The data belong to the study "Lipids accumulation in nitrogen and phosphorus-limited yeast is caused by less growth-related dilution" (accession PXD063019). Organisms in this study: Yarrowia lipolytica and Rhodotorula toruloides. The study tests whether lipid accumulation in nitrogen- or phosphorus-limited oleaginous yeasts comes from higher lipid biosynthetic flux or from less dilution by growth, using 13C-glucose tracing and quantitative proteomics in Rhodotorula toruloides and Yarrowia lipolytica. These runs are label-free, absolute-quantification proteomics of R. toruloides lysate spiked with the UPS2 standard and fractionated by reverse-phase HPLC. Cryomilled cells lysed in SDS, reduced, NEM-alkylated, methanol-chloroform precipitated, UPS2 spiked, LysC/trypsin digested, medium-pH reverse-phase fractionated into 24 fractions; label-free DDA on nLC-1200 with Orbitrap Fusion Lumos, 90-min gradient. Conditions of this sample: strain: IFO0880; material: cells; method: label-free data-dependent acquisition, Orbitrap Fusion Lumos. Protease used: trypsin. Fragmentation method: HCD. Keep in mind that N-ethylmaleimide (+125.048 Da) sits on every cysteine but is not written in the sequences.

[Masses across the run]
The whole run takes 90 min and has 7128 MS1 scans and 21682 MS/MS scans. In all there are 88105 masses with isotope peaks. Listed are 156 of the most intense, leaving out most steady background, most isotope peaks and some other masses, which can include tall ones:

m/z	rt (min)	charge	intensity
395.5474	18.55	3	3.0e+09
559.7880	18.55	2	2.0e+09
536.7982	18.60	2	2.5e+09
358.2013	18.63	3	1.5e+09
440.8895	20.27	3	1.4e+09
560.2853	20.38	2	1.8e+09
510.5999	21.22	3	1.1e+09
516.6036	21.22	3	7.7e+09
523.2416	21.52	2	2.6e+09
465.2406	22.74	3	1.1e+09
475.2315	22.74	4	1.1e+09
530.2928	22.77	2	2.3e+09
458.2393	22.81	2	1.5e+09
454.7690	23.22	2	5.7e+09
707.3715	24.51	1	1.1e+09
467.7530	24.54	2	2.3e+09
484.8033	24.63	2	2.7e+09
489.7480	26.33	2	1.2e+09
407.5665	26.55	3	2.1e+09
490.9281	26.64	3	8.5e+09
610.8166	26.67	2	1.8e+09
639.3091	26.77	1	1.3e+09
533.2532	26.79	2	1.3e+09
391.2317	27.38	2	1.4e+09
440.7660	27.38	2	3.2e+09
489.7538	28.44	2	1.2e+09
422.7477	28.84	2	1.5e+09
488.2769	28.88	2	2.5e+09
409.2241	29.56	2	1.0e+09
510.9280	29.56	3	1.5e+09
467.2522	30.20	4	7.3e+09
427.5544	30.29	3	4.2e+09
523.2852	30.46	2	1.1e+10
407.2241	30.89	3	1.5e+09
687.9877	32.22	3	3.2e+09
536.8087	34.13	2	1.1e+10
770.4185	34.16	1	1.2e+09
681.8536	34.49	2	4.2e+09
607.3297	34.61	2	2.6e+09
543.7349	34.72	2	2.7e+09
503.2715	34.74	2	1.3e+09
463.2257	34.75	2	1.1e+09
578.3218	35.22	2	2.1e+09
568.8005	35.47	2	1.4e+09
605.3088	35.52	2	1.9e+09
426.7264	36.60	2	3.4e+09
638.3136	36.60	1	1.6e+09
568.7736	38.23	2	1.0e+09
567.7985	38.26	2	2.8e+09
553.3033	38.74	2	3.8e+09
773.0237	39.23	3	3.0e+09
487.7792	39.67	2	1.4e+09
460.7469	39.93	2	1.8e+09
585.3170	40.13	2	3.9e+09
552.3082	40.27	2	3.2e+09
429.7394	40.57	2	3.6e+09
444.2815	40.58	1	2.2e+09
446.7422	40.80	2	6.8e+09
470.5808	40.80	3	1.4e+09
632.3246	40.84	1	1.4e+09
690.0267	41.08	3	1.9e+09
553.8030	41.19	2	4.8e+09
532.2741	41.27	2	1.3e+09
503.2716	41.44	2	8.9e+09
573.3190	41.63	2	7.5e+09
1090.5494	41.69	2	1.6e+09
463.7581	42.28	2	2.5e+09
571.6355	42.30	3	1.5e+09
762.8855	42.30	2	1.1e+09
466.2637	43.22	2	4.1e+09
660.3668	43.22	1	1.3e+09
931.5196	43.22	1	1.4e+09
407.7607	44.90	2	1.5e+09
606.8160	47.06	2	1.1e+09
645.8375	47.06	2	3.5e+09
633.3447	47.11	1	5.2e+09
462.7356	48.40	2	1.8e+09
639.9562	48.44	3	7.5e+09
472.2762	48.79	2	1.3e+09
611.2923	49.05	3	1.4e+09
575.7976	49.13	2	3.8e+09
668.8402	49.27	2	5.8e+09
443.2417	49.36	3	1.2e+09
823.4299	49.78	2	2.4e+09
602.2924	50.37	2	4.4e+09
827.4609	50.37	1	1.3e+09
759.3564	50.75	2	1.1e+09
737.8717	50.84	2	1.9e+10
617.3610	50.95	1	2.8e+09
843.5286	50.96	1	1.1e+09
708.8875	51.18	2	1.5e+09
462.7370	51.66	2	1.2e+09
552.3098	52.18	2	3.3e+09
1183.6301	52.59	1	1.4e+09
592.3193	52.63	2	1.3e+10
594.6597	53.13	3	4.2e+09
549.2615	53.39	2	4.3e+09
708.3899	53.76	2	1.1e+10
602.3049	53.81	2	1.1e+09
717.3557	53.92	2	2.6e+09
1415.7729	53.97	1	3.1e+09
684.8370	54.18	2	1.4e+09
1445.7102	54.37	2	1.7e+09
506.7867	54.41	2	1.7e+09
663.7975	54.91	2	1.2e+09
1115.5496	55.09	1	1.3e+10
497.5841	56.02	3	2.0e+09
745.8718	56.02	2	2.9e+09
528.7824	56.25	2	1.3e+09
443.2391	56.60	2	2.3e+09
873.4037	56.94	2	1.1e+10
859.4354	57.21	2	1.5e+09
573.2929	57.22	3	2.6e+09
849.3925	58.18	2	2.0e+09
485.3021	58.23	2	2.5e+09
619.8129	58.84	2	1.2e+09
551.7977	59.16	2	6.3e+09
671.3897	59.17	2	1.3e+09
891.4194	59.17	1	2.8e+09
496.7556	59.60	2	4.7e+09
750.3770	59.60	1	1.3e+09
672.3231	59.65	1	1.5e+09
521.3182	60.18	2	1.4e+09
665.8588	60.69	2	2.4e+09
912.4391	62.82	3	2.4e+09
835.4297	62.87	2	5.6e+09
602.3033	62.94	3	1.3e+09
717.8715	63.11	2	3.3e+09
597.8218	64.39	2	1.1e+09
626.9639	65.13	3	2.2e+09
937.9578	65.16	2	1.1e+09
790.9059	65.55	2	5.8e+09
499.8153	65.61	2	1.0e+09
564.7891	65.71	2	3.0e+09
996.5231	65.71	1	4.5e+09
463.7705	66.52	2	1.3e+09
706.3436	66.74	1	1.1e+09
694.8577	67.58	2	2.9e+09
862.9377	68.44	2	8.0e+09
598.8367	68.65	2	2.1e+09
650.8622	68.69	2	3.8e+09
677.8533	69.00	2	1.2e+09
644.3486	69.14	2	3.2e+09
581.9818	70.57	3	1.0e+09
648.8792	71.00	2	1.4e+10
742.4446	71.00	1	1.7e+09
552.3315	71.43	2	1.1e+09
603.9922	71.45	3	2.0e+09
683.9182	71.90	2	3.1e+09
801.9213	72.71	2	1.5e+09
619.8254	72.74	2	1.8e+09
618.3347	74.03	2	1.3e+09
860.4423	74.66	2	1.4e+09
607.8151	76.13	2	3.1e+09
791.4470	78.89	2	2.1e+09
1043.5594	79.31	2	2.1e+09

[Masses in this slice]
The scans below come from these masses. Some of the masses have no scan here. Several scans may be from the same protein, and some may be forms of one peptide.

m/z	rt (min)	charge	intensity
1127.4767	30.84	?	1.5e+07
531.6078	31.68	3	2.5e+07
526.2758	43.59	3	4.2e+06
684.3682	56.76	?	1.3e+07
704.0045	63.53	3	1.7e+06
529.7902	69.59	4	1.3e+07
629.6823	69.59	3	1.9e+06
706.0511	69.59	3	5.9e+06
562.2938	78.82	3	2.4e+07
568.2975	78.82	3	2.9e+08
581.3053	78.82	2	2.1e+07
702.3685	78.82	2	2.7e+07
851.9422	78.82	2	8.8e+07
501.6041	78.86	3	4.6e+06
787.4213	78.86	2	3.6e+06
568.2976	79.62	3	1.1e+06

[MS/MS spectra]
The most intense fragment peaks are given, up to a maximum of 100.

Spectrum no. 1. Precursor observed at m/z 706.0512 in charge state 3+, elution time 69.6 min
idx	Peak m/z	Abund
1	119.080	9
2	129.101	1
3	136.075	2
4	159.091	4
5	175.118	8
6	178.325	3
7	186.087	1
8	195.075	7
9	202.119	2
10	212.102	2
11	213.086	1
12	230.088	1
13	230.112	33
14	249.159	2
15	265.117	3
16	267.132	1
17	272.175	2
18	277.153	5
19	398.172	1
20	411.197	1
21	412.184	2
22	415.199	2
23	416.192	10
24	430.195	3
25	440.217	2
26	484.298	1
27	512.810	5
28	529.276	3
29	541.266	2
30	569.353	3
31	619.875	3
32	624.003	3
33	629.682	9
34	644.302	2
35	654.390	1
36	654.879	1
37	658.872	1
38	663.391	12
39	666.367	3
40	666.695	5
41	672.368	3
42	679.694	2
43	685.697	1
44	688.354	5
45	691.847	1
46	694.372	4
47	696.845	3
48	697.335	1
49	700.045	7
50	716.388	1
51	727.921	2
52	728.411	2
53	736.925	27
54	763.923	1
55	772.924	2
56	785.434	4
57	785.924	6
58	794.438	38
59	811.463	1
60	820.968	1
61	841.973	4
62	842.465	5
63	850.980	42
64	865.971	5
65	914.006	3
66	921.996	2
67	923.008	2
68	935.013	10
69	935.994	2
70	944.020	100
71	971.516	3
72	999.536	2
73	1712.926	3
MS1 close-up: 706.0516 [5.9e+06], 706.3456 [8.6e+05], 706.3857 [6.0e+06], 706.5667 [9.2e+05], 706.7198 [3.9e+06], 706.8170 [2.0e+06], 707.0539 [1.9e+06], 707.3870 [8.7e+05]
Ions assigned: 175.12 [y1]; 484.30 [y8++]; 512.81 [y9++]; 569.35 [y10++]; 619.88 [y11++]; 663.39 [y12++]; 736.93 [y13++]; 794.44 [y14++]; 850.98 [y15++]; 944.02 [y16++]; 629.68 [y16+++]; 672.37 [y17+++]; 230.11 [b2]; 416.19 [b3]; 529.28 [b4]; 644.30 [b5]; 971.52 [b17++]; 654.39 [y12-H2O++]; 654.88 [y12-NH3++]; 727.92 [y13-H2O++]; 728.41 [y13-NH3++]; 785.43 [y14-H2O++]; 785.92 [y14-NH3++]; 841.97 [y15-H2O++]; 842.47 [y15-NH3++]; 935.01 [y16-H2O++]; 999.54 [y17-NH3++]; 212.10 [b2-H2O]; 213.09 [b2-NH3]; 202.12 [a2]; 700.05 [p-H2O+++]; 415.20 [internal WLD]; 159.09 [Imm-W]
Best hit: TQWLDFSTLGNRPLVGRR
Estimated probability: 0.99
Protein: Xanthine phosphoribosyltransferase 1 (AAT19DRAFT_12445, A0A2T0AG99)

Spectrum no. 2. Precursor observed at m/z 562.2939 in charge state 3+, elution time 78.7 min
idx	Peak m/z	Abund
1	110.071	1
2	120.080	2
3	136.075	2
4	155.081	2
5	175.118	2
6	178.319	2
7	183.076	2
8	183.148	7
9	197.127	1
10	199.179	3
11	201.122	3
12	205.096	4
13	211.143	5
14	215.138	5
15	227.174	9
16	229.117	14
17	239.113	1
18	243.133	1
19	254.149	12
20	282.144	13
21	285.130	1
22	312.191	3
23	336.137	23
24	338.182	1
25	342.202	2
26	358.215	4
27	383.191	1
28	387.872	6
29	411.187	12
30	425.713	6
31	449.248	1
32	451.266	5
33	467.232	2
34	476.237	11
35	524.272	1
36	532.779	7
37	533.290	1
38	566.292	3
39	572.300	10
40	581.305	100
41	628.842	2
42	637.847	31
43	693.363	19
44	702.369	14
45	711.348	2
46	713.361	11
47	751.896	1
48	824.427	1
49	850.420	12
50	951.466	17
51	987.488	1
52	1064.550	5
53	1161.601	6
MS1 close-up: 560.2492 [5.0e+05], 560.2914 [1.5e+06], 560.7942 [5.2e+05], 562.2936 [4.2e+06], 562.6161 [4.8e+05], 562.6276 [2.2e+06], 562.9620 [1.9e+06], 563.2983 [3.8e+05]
Ions assigned: 175.12 [y1]; 338.18 [y2]; 451.27 [y3]; 566.29 [y4]; 713.36 [y5]; 850.42 [y6]; 425.71 [y6++]; 951.47 [y7]; 476.24 [y7++]; 1064.55 [y8]; 532.78 [y8++]; 1161.60 [y9]; 581.31 [y9++]; 637.85 [y10++]; 702.37 [y11++]; 751.90 [y12++]; 183.08 [b2]; 282.14 [b3]; 411.19 [b4]; 524.27 [b5]; 467.23 [y7-H2O++]; 572.30 [y9-H2O++]; 628.84 [y10-H2O++]; 693.36 [y11-H2O++]; 155.08 [a2]; 254.15 [a3]; 383.19 [a4]; 183.15 [internal LP-CO]; 197.13 [internal LT-H2O]; 201.12 [internal VE-CO]; 211.14 [internal LP]; 215.14 [internal LT]; 229.12 [internal VE]; 239.11 [internal TH]; 243.13 [internal EL]; 312.19 [internal PLT]; 342.20 [internal VEL]; 449.25 [internal PLTH]; 711.35 [internal PLTHFD]; 110.07 [Imm-H]; 120.08 [Imm-F]; 136.08 [Imm-Y]
Best hit: [Glu->pyro-Glu]-EAVELPLTHFDLYR
Estimated probability: 0.75
Competing matches: something unlisted, 0.25
Protein: 26S proteasome regulatory subunit 6B homolog (Rt10032_c09g3752, A0A511KIK3), if the peptide is right

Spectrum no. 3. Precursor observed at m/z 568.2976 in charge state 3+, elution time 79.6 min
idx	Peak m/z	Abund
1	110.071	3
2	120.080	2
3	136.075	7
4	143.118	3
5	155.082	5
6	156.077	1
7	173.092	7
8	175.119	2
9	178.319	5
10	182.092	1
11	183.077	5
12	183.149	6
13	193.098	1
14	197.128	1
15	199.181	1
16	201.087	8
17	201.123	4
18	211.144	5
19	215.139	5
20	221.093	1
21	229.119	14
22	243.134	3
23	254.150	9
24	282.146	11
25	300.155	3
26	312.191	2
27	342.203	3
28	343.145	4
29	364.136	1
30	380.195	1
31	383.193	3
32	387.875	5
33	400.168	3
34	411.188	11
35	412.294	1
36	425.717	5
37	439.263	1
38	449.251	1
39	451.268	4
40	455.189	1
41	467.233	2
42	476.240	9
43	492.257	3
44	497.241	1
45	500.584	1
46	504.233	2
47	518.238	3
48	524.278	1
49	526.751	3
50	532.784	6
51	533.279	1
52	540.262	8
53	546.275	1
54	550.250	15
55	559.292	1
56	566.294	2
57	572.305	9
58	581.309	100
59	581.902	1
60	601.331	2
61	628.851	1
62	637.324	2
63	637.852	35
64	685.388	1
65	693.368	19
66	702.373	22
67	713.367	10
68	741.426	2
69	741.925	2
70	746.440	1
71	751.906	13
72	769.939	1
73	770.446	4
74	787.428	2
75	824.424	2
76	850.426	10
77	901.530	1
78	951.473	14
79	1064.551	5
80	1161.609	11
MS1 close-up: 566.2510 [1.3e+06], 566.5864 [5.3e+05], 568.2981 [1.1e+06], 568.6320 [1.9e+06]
Ions assigned: 175.12 [y1]; 451.27 [y3]; 566.29 [y4]; 713.37 [y5]; 850.43 [y6]; 425.72 [y6++]; 951.47 [y7]; 476.24 [y7++]; 1064.55 [y8]; 532.78 [y8++]; 1161.61 [y9]; 581.31 [y9++]; 637.85 [y10++]; 702.37 [y11++]; 751.91 [y12++]; 787.43 [y13++]; 201.09 [b2]; 300.16 [b3]; 467.23 [y7-H2O++]; 572.31 [y9-H2O++]; 628.85 [y10-H2O++]; 693.37 [y11-H2O++]; 183.08 [b2-H2O]; 282.15 [b3-H2O]; 411.19 [b4-H2O]; 524.28 [b5-H2O]; 173.09 [a2]; 183.15 [internal LP-CO]; 197.13 [internal LT-H2O]; 201.12 [internal VE-CO]; 211.14 [internal LP]; 215.14 [internal LT]; 229.12 [internal VE]; 243.13 [internal EL]; 312.19 [internal PLT]; 342.20 [internal VEL]; 449.25 [internal PLTH]; 110.07 [Imm-H]; 120.08 [Imm-F]; 136.08 [Imm-Y]
Best hit: EAVELPLTHFDLYR
Estimated probability: 0.99
Protein: 26S proteasome regulatory subunit 6B homolog (Rt10032_c09g3752, A0A511KIK3)

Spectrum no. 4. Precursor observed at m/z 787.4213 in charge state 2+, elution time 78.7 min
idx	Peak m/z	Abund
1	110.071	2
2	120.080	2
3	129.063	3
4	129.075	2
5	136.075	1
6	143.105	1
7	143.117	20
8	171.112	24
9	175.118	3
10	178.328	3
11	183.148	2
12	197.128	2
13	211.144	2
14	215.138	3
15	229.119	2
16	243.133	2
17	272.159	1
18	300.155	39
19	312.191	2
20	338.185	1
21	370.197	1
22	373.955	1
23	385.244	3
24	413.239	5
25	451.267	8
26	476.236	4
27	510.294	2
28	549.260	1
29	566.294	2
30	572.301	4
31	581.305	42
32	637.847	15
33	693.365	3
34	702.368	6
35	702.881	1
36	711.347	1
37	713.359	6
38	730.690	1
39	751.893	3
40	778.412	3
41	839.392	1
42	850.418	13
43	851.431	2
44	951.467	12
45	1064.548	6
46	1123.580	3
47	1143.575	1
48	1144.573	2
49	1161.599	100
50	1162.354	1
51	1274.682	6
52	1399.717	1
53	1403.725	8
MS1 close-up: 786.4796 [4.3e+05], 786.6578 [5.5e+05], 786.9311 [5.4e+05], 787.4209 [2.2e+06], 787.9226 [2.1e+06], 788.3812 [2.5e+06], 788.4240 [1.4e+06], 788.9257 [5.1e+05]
Compared with scan 3, this peptide measures about 129.04 Da lighter. Shared peaks include that scan's y6, y7, y7++, y8, y9, y9++, y10++ and y11++. Moved by the same mass: scan 3's b3 to 171.11 (b2 here).
Ions assigned: 175.12 [y1]; 338.19 [y2]; 451.27 [y3]; 566.29 [y4]; 713.36 [y5]; 850.42 [y6]; 951.47 [y7]; 476.24 [y7++]; 1064.55 [y8]; 1161.60 [y9]; 581.31 [y9++]; 1274.68 [y10]; 637.85 [y10++]; 1403.73 [y11]; 702.37 [y11++]; 171.11 [b2]; 300.16 [b3]; 413.24 [b4]; 510.29 [b5]; 1123.58 [b10]; 1399.72 [b12]; 549.26 [y4-NH3]; 1144.57 [y9-NH3]; 572.30 [y9-H2O++]; 693.37 [y11-H2O++]; 143.12 [a2]; 272.16 [a3]; 385.24 [a4]; 778.41 [p-H2O++]; 183.15 [internal LP-CO]; 197.13 [internal LT-H2O]; 211.14 [internal LP]; 215.14 [internal LT]; 229.12 [internal VE]; 243.13 [internal EL]; 312.19 [internal PLT]; 711.35 [internal PLTHFD]; 110.07 [Imm-H]; 120.08 [Imm-F]; 136.08 [Imm-Y]
Best hit: AVELPLTHFDLYR
Estimated probability: 0.99
Protein: 26S proteasome regulatory subunit 6B homolog (Rt10032_c09g3752, A0A511KIK3)

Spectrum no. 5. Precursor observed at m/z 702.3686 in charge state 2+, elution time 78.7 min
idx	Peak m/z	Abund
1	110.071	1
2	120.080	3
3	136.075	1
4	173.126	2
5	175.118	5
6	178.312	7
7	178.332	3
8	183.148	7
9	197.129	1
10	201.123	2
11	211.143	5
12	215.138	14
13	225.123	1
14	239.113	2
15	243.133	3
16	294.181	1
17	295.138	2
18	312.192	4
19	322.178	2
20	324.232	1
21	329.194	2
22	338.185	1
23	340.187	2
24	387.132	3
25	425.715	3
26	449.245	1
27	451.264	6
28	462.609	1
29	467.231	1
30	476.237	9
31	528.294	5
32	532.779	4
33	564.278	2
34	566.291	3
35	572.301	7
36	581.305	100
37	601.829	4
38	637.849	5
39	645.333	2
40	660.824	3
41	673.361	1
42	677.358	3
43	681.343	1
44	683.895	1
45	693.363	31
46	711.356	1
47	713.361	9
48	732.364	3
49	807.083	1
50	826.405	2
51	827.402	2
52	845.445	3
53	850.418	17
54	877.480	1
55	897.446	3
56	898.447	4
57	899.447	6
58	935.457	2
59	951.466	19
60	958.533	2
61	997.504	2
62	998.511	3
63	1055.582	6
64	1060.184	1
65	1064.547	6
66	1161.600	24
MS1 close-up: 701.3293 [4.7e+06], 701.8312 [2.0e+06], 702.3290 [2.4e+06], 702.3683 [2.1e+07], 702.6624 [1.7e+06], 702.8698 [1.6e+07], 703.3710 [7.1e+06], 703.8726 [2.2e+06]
Compared with scan 4, the neutral mass is about 170.11 Da lighter. Recurring here: that scan's y5, y6, y7, y7++, y8, y9, y9++ and y10++. Shifted by that mass: scan 4's b4 to 243.13 (b2 here), b5 to 340.19 (b3 here).
Ions assigned: 175.12 [y1]; 338.19 [y2]; 451.26 [y3]; 566.29 [y4]; 713.36 [y5]; 850.42 [y6]; 425.72 [y6++]; 951.47 [y7]; 476.24 [y7++]; 1064.55 [y8]; 532.78 [y8++]; 1161.60 [y9]; 581.31 [y9++]; 637.85 [y10++]; 243.13 [b2]; 340.19 [b3]; 467.23 [y7-H2O++]; 572.30 [y9-H2O++]; 225.12 [b2-H2O]; 322.18 [b3-H2O]; 673.36 [b6-H2O]; 935.46 [b8-H2O]; 215.14 [a2]; 312.19 [a3]; 693.36 [p-H2O++]; 183.15 [internal LP-CO]; 211.14 [internal LP]; 239.11 [internal TH]; 110.07 [Imm-H]; 120.08 [Imm-F]; 136.08 [Imm-Y]
Best hit: ELPLTHFDLYR
Estimated probability: 0.99
Protein: 26S proteasome regulatory subunit 6B homolog (Rt10032_c09g3752, A0A511KIK3)

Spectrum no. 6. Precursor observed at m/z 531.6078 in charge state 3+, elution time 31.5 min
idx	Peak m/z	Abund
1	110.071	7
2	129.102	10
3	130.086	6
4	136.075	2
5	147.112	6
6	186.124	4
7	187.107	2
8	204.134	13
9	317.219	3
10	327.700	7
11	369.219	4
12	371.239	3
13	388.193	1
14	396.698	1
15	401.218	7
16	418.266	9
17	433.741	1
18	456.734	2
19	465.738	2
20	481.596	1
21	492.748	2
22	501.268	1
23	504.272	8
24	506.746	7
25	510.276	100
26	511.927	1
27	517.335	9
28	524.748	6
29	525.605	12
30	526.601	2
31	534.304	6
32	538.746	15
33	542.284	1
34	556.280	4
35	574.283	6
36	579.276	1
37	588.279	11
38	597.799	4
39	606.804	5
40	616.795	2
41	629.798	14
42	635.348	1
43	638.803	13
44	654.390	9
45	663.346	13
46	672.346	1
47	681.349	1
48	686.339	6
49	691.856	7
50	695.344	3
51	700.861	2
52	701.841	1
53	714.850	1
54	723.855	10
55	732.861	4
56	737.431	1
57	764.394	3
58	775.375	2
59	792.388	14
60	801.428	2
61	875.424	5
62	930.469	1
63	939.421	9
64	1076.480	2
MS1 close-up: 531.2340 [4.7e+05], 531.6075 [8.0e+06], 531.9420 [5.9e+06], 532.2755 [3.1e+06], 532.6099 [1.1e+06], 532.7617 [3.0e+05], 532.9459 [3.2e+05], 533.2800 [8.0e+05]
Ions assigned: 147.11 [y1]; 204.13 [y2]; 317.22 [y3]; 418.27 [y4]; 517.34 [y5]; 654.39 [y6]; 327.70 [y6++]; 801.43 [y7]; 401.22 [y7++]; 930.47 [y8]; 465.74 [y8++]; 371.24 [b3]; 186.12 [b3++]; 534.30 [b4]; 663.35 [b5]; 792.39 [b6]; 396.70 [b6++]; 939.42 [b7]; 1076.48 [b8]; 538.75 [b8++]; 588.28 [b9++]; 638.80 [b10++]; 695.34 [b11++]; 723.86 [b12++]; 129.10 [y1-H2O]; 130.09 [y1-NH3]; 187.11 [y2-NH3]; 737.43 [y7-CH4SO]; 369.22 [y7-CH4SO++]; 433.74 [y8-CH4SO++]; 456.73 [y8-H2O++]; 875.42 [b7-CH4SO]; 579.28 [b9-H2O++]; 629.80 [b10-H2O++]; 686.34 [b11-H2O++]; 714.85 [b12-H2O++]; 635.35 [a5]; 764.39 [a6]; 510.28 [p-CH4SO+++]; 525.61 [p-H2O+++]; 110.07 [Imm-H]; 136.08 [Imm-Y]
Best hit: RITYEEM[Oxidation]HVTIGK
Estimated probability: 0.99
Protein: Xanthine phosphoribosyltransferase 1 (AAT19DRAFT_12445, A0A2T0AG99)

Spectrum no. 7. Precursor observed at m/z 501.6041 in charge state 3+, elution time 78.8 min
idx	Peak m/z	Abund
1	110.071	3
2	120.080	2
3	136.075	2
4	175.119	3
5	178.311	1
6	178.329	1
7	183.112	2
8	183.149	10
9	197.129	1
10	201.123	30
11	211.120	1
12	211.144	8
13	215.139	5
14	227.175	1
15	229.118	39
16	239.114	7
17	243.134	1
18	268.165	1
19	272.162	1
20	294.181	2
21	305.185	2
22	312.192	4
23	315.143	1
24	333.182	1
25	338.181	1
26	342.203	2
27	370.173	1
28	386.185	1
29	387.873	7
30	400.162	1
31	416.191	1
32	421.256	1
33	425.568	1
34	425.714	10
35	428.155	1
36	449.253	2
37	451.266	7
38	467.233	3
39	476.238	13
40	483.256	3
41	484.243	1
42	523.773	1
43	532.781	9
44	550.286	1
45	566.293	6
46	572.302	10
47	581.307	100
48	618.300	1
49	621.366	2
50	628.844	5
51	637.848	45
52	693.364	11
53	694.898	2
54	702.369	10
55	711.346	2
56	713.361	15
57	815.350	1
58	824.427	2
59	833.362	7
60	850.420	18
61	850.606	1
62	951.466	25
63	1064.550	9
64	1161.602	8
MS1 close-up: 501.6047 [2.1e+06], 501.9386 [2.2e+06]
Relative to scan 4, the neutral mass is about 71.04 Da lighter. The two peak together, so the shorter may have broken off the longer in the ion source. Shared peaks include scan 4's y6, y7, y7++, y8, y9, y9++, y10++ and y11++. Moved by the same mass: scan 4's b3 to 229.12 (b2 here), b4 to 342.20 (b3 here).
Ions assigned: 175.12 [y1]; 338.18 [y2]; 451.27 [y3]; 566.29 [y4]; 713.36 [y5]; 850.42 [y6]; 425.71 [y6++]; 951.47 [y7]; 476.24 [y7++]; 1064.55 [y8]; 532.78 [y8++]; 1161.60 [y9]; 581.31 [y9++]; 387.87 [y9+++]; 637.85 [y10++]; 425.57 [y10+++]; 702.37 [y11++]; 229.12 [b2]; 342.20 [b3]; 467.23 [y7-H2O++]; 523.77 [y8-H2O++]; 572.30 [y9-H2O++]; 628.84 [y10-H2O++]; 693.36 [y11-H2O++]; 201.12 [a2]; 183.15 [internal LP-CO]; 197.13 [internal LT-H2O]; 211.12 [internal TH-CO]; 211.14 [internal LP]; 215.14 [internal LT]; 239.11 [internal TH]; 243.13 [internal EL]; 294.18 [internal PLT-H2O]; 312.19 [internal PLT]; 386.19 [internal THF]; 400.16 [internal HFD]; 449.25 [internal PLTH]; 711.35 [internal PLTHFD]; 110.07 [Imm-H]; 120.08 [Imm-F]; 136.08 [Imm-Y]
Best hit: VELPLTHFDLYR
Estimated probability: 0.99
Protein: 26S proteasome regulatory subunit 6B homolog (Rt10032_c09g3752, A0A511KIK3)

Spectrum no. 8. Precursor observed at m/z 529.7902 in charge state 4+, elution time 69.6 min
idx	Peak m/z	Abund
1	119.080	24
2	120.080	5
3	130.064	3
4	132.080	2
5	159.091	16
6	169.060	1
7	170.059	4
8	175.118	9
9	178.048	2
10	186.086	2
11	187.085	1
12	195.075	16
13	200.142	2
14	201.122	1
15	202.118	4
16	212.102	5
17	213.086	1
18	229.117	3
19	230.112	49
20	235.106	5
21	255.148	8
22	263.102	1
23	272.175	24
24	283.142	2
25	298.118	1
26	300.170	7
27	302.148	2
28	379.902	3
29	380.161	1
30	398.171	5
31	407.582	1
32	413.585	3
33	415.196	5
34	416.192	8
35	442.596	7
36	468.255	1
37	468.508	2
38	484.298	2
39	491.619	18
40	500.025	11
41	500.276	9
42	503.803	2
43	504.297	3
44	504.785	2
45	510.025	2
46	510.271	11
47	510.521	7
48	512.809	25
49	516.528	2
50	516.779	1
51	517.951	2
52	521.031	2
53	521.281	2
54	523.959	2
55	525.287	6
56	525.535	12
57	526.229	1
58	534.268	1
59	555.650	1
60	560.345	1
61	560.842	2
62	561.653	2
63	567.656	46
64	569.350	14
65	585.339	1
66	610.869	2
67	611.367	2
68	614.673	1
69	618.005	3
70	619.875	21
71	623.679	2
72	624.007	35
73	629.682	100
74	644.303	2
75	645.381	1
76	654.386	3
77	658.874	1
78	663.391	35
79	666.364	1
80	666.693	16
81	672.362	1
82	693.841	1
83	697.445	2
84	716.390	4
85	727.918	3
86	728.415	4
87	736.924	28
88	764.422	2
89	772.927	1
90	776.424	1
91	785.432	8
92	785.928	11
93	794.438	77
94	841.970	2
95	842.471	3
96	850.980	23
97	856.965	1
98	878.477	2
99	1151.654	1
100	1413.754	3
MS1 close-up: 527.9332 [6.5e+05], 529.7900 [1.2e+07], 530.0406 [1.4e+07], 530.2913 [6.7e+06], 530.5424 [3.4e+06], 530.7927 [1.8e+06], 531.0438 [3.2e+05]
The same neutral mass as scan 1, at another charge and at about the same time. The peaks in common include scan 1's y10++, y11++, y12++, y13++, y14++, y15++, y16+++ and y17+++.
Ions assigned: 175.12 [y1]; 697.45 [y6]; 484.30 [y8++]; 512.81 [y9++]; 569.35 [y10++]; 379.90 [y10+++]; 619.88 [y11++]; 413.59 [y11+++]; 663.39 [y12++]; 442.60 [y12+++]; 736.92 [y13++]; 491.62 [y13+++]; 794.44 [y14++]; 850.98 [y15++]; 567.66 [y15+++]; 629.68 [y16+++]; 672.36 [y17+++]; 230.11 [b2]; 416.19 [b3]; 644.30 [b5]; 504.30 [y9-NH3++]; 560.84 [y10-NH3++]; 610.87 [y11-H2O++]; 611.37 [y11-NH3++]; 654.39 [y12-H2O++]; 727.92 [y13-H2O++]; 728.42 [y13-NH3++]; 785.43 [y14-H2O++]; 785.93 [y14-NH3++]; 841.97 [y15-H2O++]; 842.47 [y15-NH3++]; 212.10 [b2-H2O]; 213.09 [b2-NH3]; 202.12 [a2]; 525.29 [p-H2O++++]; 525.54 [p-NH3++++]; 201.12 [internal LD-CO]; 229.12 [internal LD]; 235.11 [internal FS]; 263.10 [internal DF]; 272.18 [internal WL-CO]; 300.17 [internal WL]; 415.20 [internal WLD]; 120.08 [Imm-F]; 159.09 [Imm-W]
Best hit: TQWLDFSTLGNRPLVGRR
Estimated probability: 0.99
Protein: Xanthine phosphoribosyltransferase 1 (AAT19DRAFT_12445, A0A2T0AG99)

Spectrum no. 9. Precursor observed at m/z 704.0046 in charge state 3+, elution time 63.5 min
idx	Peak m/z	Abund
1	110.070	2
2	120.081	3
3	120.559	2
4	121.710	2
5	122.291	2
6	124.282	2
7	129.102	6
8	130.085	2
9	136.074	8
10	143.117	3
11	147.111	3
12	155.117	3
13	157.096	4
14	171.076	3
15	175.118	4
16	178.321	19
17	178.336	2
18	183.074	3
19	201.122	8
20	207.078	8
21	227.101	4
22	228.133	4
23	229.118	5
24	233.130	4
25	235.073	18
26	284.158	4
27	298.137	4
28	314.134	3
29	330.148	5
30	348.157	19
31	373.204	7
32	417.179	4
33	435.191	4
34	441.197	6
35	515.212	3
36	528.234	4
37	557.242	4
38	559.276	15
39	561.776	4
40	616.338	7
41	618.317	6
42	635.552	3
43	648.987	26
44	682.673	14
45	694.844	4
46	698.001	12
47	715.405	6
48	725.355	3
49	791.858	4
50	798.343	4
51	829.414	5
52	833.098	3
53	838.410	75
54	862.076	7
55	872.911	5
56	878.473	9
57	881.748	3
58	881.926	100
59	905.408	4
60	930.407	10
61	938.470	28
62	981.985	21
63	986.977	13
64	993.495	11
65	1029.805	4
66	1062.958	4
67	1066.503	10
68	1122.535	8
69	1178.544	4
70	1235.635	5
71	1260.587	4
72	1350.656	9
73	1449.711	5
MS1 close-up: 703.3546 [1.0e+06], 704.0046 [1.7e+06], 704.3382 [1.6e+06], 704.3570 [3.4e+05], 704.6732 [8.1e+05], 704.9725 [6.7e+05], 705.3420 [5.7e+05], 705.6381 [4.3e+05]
Ions assigned: 147.11 [y1]; 373.20 [y3]; 616.34 [y5]; 715.41 [y6]; 878.47 [y7]; 993.50 [y8]; 1122.54 [y9]; 561.78 [y9++]; 1235.64 [y10]; 618.32 [y10++]; 1350.66 [y11]; 1449.71 [y12]; 725.36 [y12++]; 838.41 [y14++]; 881.93 [y15++]; 938.47 [y16++]; 981.99 [y17++]; 235.07 [b2]; 348.16 [b3]; 435.19 [b4]; 129.10 [y1-H2O]; 130.09 [y1-NH3]; 829.41 [y14-H2O++]; 872.91 [y15-H2O++]; 171.08 [b2-CH4SO]; 284.16 [b3-CH4SO]; 330.15 [b3-H2O]; 417.18 [b4-H2O]; 207.08 [a2]; 682.67 [p-CH4SO+++]; 698.00 [p-H2O+++]; 201.12 [internal SI]; 227.10 [internal PE]; 229.12 [internal EV]; 314.13 [internal SPE]; 441.20 [internal PEVD]; 136.07 [Imm-Y]
Best hit: M[Oxidation]SISPEVDLEDYVSRPEK
Estimated probability: 0.99
Protein: 26S proteasome regulatory subunit 6B homolog (Rt10032_c09g3752, A0A511KIK3)

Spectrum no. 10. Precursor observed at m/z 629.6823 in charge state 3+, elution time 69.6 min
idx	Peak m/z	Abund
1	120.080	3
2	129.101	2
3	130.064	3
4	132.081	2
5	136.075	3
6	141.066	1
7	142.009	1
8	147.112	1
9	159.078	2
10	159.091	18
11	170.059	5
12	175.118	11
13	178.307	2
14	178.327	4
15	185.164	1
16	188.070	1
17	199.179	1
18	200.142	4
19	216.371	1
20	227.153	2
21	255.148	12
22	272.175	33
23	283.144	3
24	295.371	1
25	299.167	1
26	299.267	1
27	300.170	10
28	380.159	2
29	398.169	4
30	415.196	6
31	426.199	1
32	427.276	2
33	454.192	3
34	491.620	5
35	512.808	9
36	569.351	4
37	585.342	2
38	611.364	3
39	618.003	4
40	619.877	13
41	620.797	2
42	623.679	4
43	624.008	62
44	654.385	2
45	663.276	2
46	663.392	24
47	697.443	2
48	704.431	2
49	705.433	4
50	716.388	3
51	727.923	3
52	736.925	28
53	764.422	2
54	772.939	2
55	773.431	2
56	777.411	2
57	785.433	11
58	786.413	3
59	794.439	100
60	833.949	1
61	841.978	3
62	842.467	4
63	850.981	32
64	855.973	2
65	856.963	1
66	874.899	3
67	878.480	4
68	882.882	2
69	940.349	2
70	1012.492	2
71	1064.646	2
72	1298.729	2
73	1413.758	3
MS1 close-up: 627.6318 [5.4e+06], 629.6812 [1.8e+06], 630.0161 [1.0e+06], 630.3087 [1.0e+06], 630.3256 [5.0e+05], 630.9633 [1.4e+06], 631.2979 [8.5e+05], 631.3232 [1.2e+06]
Relative to scan 8, this peptide measures about 229.11 Da lighter. The two peak together, so the shorter may have broken off the longer in the ion source. The peaks in common include scan 8's y9++, y10++, y11++, y12++, y13++, y13+++, y14++ and y15++. Shifted by that mass: that scan's b5 to 415.20 (b3 here).
Ions assigned: 175.12 [y1]; 697.44 [y6]; 427.28 [y7++]; 512.81 [y9++]; 569.35 [y10++]; 619.88 [y11++]; 663.39 [y12++]; 736.93 [y13++]; 491.62 [y13+++]; 794.44 [y14++]; 850.98 [y15++]; 300.17 [b2]; 415.20 [b3]; 856.96 [b15++]; 611.36 [y11-NH3++]; 654.39 [y12-H2O++]; 727.92 [y13-H2O++]; 785.43 [y14-H2O++]; 841.98 [y15-H2O++]; 842.47 [y15-NH3++]; 272.18 [a2]; 623.68 [p-H2O+++]; 624.01 [p-NH3+++]; 120.08 [Imm-F]; 159.09 [Imm-W]
Best hit: WLDFSTLGNRPLVGRR
Estimated probability: 0.99
Protein: Xanthine phosphoribosyltransferase 1 (AAT19DRAFT_12445, A0A2T0AG99)

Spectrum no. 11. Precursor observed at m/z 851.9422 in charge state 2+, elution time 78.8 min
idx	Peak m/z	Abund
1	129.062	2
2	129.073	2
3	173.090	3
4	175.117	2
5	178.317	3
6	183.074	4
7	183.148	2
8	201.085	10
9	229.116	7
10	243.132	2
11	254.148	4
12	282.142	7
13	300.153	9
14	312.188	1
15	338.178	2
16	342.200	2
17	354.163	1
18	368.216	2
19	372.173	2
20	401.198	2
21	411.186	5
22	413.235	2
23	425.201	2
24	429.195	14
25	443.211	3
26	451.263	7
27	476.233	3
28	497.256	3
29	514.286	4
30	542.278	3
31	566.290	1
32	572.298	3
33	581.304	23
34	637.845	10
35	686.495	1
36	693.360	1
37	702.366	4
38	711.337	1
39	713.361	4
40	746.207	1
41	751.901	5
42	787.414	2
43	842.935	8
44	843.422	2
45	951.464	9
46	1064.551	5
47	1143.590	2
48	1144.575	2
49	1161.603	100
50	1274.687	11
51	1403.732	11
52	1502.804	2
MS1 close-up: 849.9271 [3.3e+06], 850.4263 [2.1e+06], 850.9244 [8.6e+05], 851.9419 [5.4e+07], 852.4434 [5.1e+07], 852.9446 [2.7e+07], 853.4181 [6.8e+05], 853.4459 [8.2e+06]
Same neutral mass as scan 3, in a different charge state. Shared peaks include that scan's y7++, y8, y9, y9++, y10++, y11++, y12++ and y13++.
Ions assigned: 175.12 [y1]; 338.18 [y2]; 451.26 [y3]; 566.29 [y4]; 713.36 [y5]; 951.46 [y7]; 476.23 [y7++]; 1064.55 [y8]; 1161.60 [y9]; 581.30 [y9++]; 1274.69 [y10]; 637.85 [y10++]; 1403.73 [y11]; 702.37 [y11++]; 1502.80 [y12]; 751.90 [y12++]; 787.41 [y13++]; 201.09 [b2]; 300.15 [b3]; 429.20 [b4]; 542.28 [b5]; 1143.59 [y9-H2O]; 1144.58 [y9-NH3]; 572.30 [y9-H2O++]; 693.36 [y11-H2O++]; 183.07 [b2-H2O]; 282.14 [b3-H2O]; 411.19 [b4-H2O]; 173.09 [a2]; 401.20 [a4]; 514.29 [a5]; 842.94 [p-H2O++]; 843.42 [p-NH3++]; 229.12 [internal VE]; 243.13 [internal EL]; 312.19 [internal PLT]; 342.20 [internal VEL]; 413.24 [internal AVEL]; 711.34 [internal PLTHFD]
Best hit: EAVELPLTHFDLYR
Estimated probability: 0.99
Protein: 26S proteasome regulatory subunit 6B homolog (Rt10032_c09g3752, A0A511KIK3)

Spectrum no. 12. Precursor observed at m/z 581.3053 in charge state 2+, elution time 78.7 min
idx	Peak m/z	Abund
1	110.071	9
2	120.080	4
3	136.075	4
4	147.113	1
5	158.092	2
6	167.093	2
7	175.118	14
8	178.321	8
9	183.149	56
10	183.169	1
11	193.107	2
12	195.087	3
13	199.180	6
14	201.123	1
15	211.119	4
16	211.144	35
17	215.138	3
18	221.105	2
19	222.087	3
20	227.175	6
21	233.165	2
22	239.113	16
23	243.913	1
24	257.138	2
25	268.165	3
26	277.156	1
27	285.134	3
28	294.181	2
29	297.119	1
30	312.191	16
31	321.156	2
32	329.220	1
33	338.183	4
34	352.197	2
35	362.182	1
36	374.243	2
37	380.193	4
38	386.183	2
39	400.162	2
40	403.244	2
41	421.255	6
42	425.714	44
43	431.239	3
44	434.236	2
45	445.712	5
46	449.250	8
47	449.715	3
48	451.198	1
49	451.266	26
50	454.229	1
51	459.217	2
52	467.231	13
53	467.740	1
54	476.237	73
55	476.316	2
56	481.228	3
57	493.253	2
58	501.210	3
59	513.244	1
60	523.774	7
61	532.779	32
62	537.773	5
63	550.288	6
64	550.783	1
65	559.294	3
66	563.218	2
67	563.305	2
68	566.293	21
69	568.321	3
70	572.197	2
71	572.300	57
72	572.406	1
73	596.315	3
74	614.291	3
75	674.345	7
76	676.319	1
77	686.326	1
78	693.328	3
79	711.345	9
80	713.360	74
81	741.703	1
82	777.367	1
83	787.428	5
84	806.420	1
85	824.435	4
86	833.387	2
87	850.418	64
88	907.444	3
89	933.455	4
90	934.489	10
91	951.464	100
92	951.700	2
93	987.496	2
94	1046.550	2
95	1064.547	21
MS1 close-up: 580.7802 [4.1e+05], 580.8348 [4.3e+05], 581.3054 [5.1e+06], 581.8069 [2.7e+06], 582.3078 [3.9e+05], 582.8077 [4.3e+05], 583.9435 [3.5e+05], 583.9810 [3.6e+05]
Against scan 5, the neutral mass is about 242.13 Da lighter. The two peak together, so the shorter may have broken off the longer in the ion source. Shared peaks include scan 5's y4, y5, y6, y6++, y7, y7++, y8 and y8++.
Ions assigned: 175.12 [y1]; 338.18 [y2]; 451.27 [y3]; 566.29 [y4]; 713.36 [y5]; 850.42 [y6]; 425.71 [y6++]; 951.46 [y7]; 476.24 [y7++]; 1064.55 [y8]; 532.78 [y8++]; 211.14 [b2]; 312.19 [b3]; 449.25 [b4]; 596.32 [b5]; 711.35 [b6]; 824.44 [b7]; 987.50 [b8]; 158.09 [y1-NH3]; 321.16 [y2-NH3]; 434.24 [y3-NH3]; 833.39 [y6-NH3]; 933.46 [y7-H2O]; 467.23 [y7-H2O++]; 1046.55 [y8-H2O]; 523.77 [y8-H2O++]; 294.18 [b3-H2O]; 431.24 [b4-H2O]; 806.42 [b7-H2O]; 183.15 [a2]; 421.26 [a4]; 568.32 [a5]; 572.30 [p-H2O++]; 211.12 [internal TH-CO]; 215.14 [internal LT]; 221.11 [internal TH-H2O]; 239.11 [internal TH]; 257.14 [internal HF-CO]; 277.16 [internal LY]; 285.13 [internal HF]; 352.20 [internal LTH]; 386.18 [internal THF]; 400.16 [internal HFD]; 501.21 [internal THFD]; 513.24 [internal HFDL]; 110.07 [Imm-H]; 120.08 [Imm-F]; 136.08 [Imm-Y]
Best hit: PLTHFDLYR
Estimated probability: 0.99
Protein: 26S proteasome regulatory subunit 6B homolog (Rt10032_c09g3752, A0A511KIK3)

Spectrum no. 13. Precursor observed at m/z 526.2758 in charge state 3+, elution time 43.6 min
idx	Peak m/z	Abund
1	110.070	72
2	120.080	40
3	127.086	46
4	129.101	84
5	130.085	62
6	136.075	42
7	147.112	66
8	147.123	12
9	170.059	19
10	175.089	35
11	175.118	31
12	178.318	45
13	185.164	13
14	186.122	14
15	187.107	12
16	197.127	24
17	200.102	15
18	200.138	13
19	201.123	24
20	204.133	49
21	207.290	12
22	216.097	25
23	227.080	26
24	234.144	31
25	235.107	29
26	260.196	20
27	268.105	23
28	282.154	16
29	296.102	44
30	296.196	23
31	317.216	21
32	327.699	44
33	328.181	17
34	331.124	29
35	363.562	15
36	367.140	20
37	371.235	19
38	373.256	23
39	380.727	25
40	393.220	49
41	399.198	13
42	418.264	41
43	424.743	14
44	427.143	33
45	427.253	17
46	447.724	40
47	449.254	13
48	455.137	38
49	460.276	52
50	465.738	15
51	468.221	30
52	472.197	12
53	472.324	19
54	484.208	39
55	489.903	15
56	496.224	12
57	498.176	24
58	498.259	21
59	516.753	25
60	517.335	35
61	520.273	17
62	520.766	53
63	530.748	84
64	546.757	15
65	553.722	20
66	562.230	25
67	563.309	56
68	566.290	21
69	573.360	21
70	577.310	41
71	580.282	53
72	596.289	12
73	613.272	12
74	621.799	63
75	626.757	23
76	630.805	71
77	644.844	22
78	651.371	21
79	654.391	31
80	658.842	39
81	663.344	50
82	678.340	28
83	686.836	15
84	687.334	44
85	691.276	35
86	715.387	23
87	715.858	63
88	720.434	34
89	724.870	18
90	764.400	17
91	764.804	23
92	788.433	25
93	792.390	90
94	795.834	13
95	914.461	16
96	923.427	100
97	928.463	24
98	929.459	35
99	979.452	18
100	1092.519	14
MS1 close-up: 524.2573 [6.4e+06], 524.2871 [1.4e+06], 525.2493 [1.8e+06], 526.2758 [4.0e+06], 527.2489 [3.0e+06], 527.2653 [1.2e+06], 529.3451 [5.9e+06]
Compared with scan 6, the neutral mass is about 16.00 Da lighter. Shared peaks include scan 6's b6, y1, y2, y3, y4, y5, y6 and y6++. Shifted by that mass, divided by the ion's charge: that scan's b7 to 923.43, b8++ to 530.75, b9++ to 580.28, b10++ to 630.81, b11++ to 687.33.
Ions assigned: 147.11 [y1]; 204.13 [y2]; 317.22 [y3]; 418.26 [y4]; 517.34 [y5]; 654.39 [y6]; 327.70 [y6++]; 393.22 [y7++]; 914.46 [y8]; 371.24 [b3]; 186.12 [b3++]; 663.34 [b5]; 792.39 [b6]; 923.43 [b7]; 530.75 [b8++]; 580.28 [b9++]; 630.81 [b10++]; 687.33 [b11++]; 715.86 [b12++]; 129.10 [y1-H2O]; 130.09 [y1-NH3]; 187.11 [y2-NH3]; 201.12 [y4-NH3++]; 127.09 [b2-NH3++]; 621.80 [b10-H2O++]; 678.34 [b11-H2O++]; 520.27 [p-H2O+++]; 110.07 [Imm-H]; 136.08 [Imm-Y]
Best hit: RITYEEMHVTIGK
Estimated probability: 0.99
Protein: Xanthine phosphoribosyltransferase 1 (AAT19DRAFT_12445, A0A2T0AG99)

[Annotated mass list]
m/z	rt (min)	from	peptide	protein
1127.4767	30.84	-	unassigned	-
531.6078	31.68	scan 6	RITYEEM[Oxidation]HVTIGK	Xanthine phosphoribosyltransferase 1 (A0A2T0AG99)
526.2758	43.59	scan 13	RITYEEMHVTIGK	Xanthine phosphoribosyltransferase 1 (A0A2T0AG99)
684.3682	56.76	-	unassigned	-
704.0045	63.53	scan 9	M[Oxidation]SISPEVDLEDYVSRPEK	26S proteasome regulatory subunit 6B homolog (A0A511KIK3)
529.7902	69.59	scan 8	TQWLDFSTLGNRPLVGRR	Xanthine phosphoribosyltransferase 1 (A0A2T0AG99)
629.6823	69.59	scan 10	WLDFSTLGNRPLVGRR	Xanthine phosphoribosyltransferase 1 (A0A2T0AG99)
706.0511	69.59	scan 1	TQWLDFSTLGNRPLVGRR	Xanthine phosphoribosyltransferase 1 (A0A2T0AG99)
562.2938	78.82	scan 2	[Glu->pyro-Glu]-EAVELPLTHFDLYR (uncertain)	26S proteasome regulatory subunit 6B homolog (A0A511KIK3), if the peptide is right
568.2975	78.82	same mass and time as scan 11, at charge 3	EAVELPLTHFDLYR	26S proteasome regulatory subunit 6B homolog (A0A511KIK3)
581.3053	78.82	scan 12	PLTHFDLYR	26S proteasome regulatory subunit 6B homolog (A0A511KIK3)
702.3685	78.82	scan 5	ELPLTHFDLYR	26S proteasome regulatory subunit 6B homolog (A0A511KIK3)
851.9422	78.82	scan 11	EAVELPLTHFDLYR	26S proteasome regulatory subunit 6B homolog (A0A511KIK3)
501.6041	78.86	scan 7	VELPLTHFDLYR	26S proteasome regulatory subunit 6B homolog (A0A511KIK3)
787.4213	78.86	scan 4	AVELPLTHFDLYR	26S proteasome regulatory subunit 6B homolog (A0A511KIK3)
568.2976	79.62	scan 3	EAVELPLTHFDLYR	26S proteasome regulatory subunit 6B homolog (A0A511KIK3)

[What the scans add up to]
- Scans 1, 6, 8, 10 and 13: 3 peptides of Xanthine phosphoribosyltransferase 1 (AAT19DRAFT_12445, A0A2T0AG99). These scans cover residues 16-28 and 108-125 of its 227 residues.
- Scans 3, 4, 5, 7, 9, 11 and 12: 6 peptides of 26S proteasome regulatory subunit 6B homolog (Rt10032_c09g3752, A0A511KIK3). These scans cover residues 174-187 and 347-364 of its 413 residues. Scan 2 may belong here too.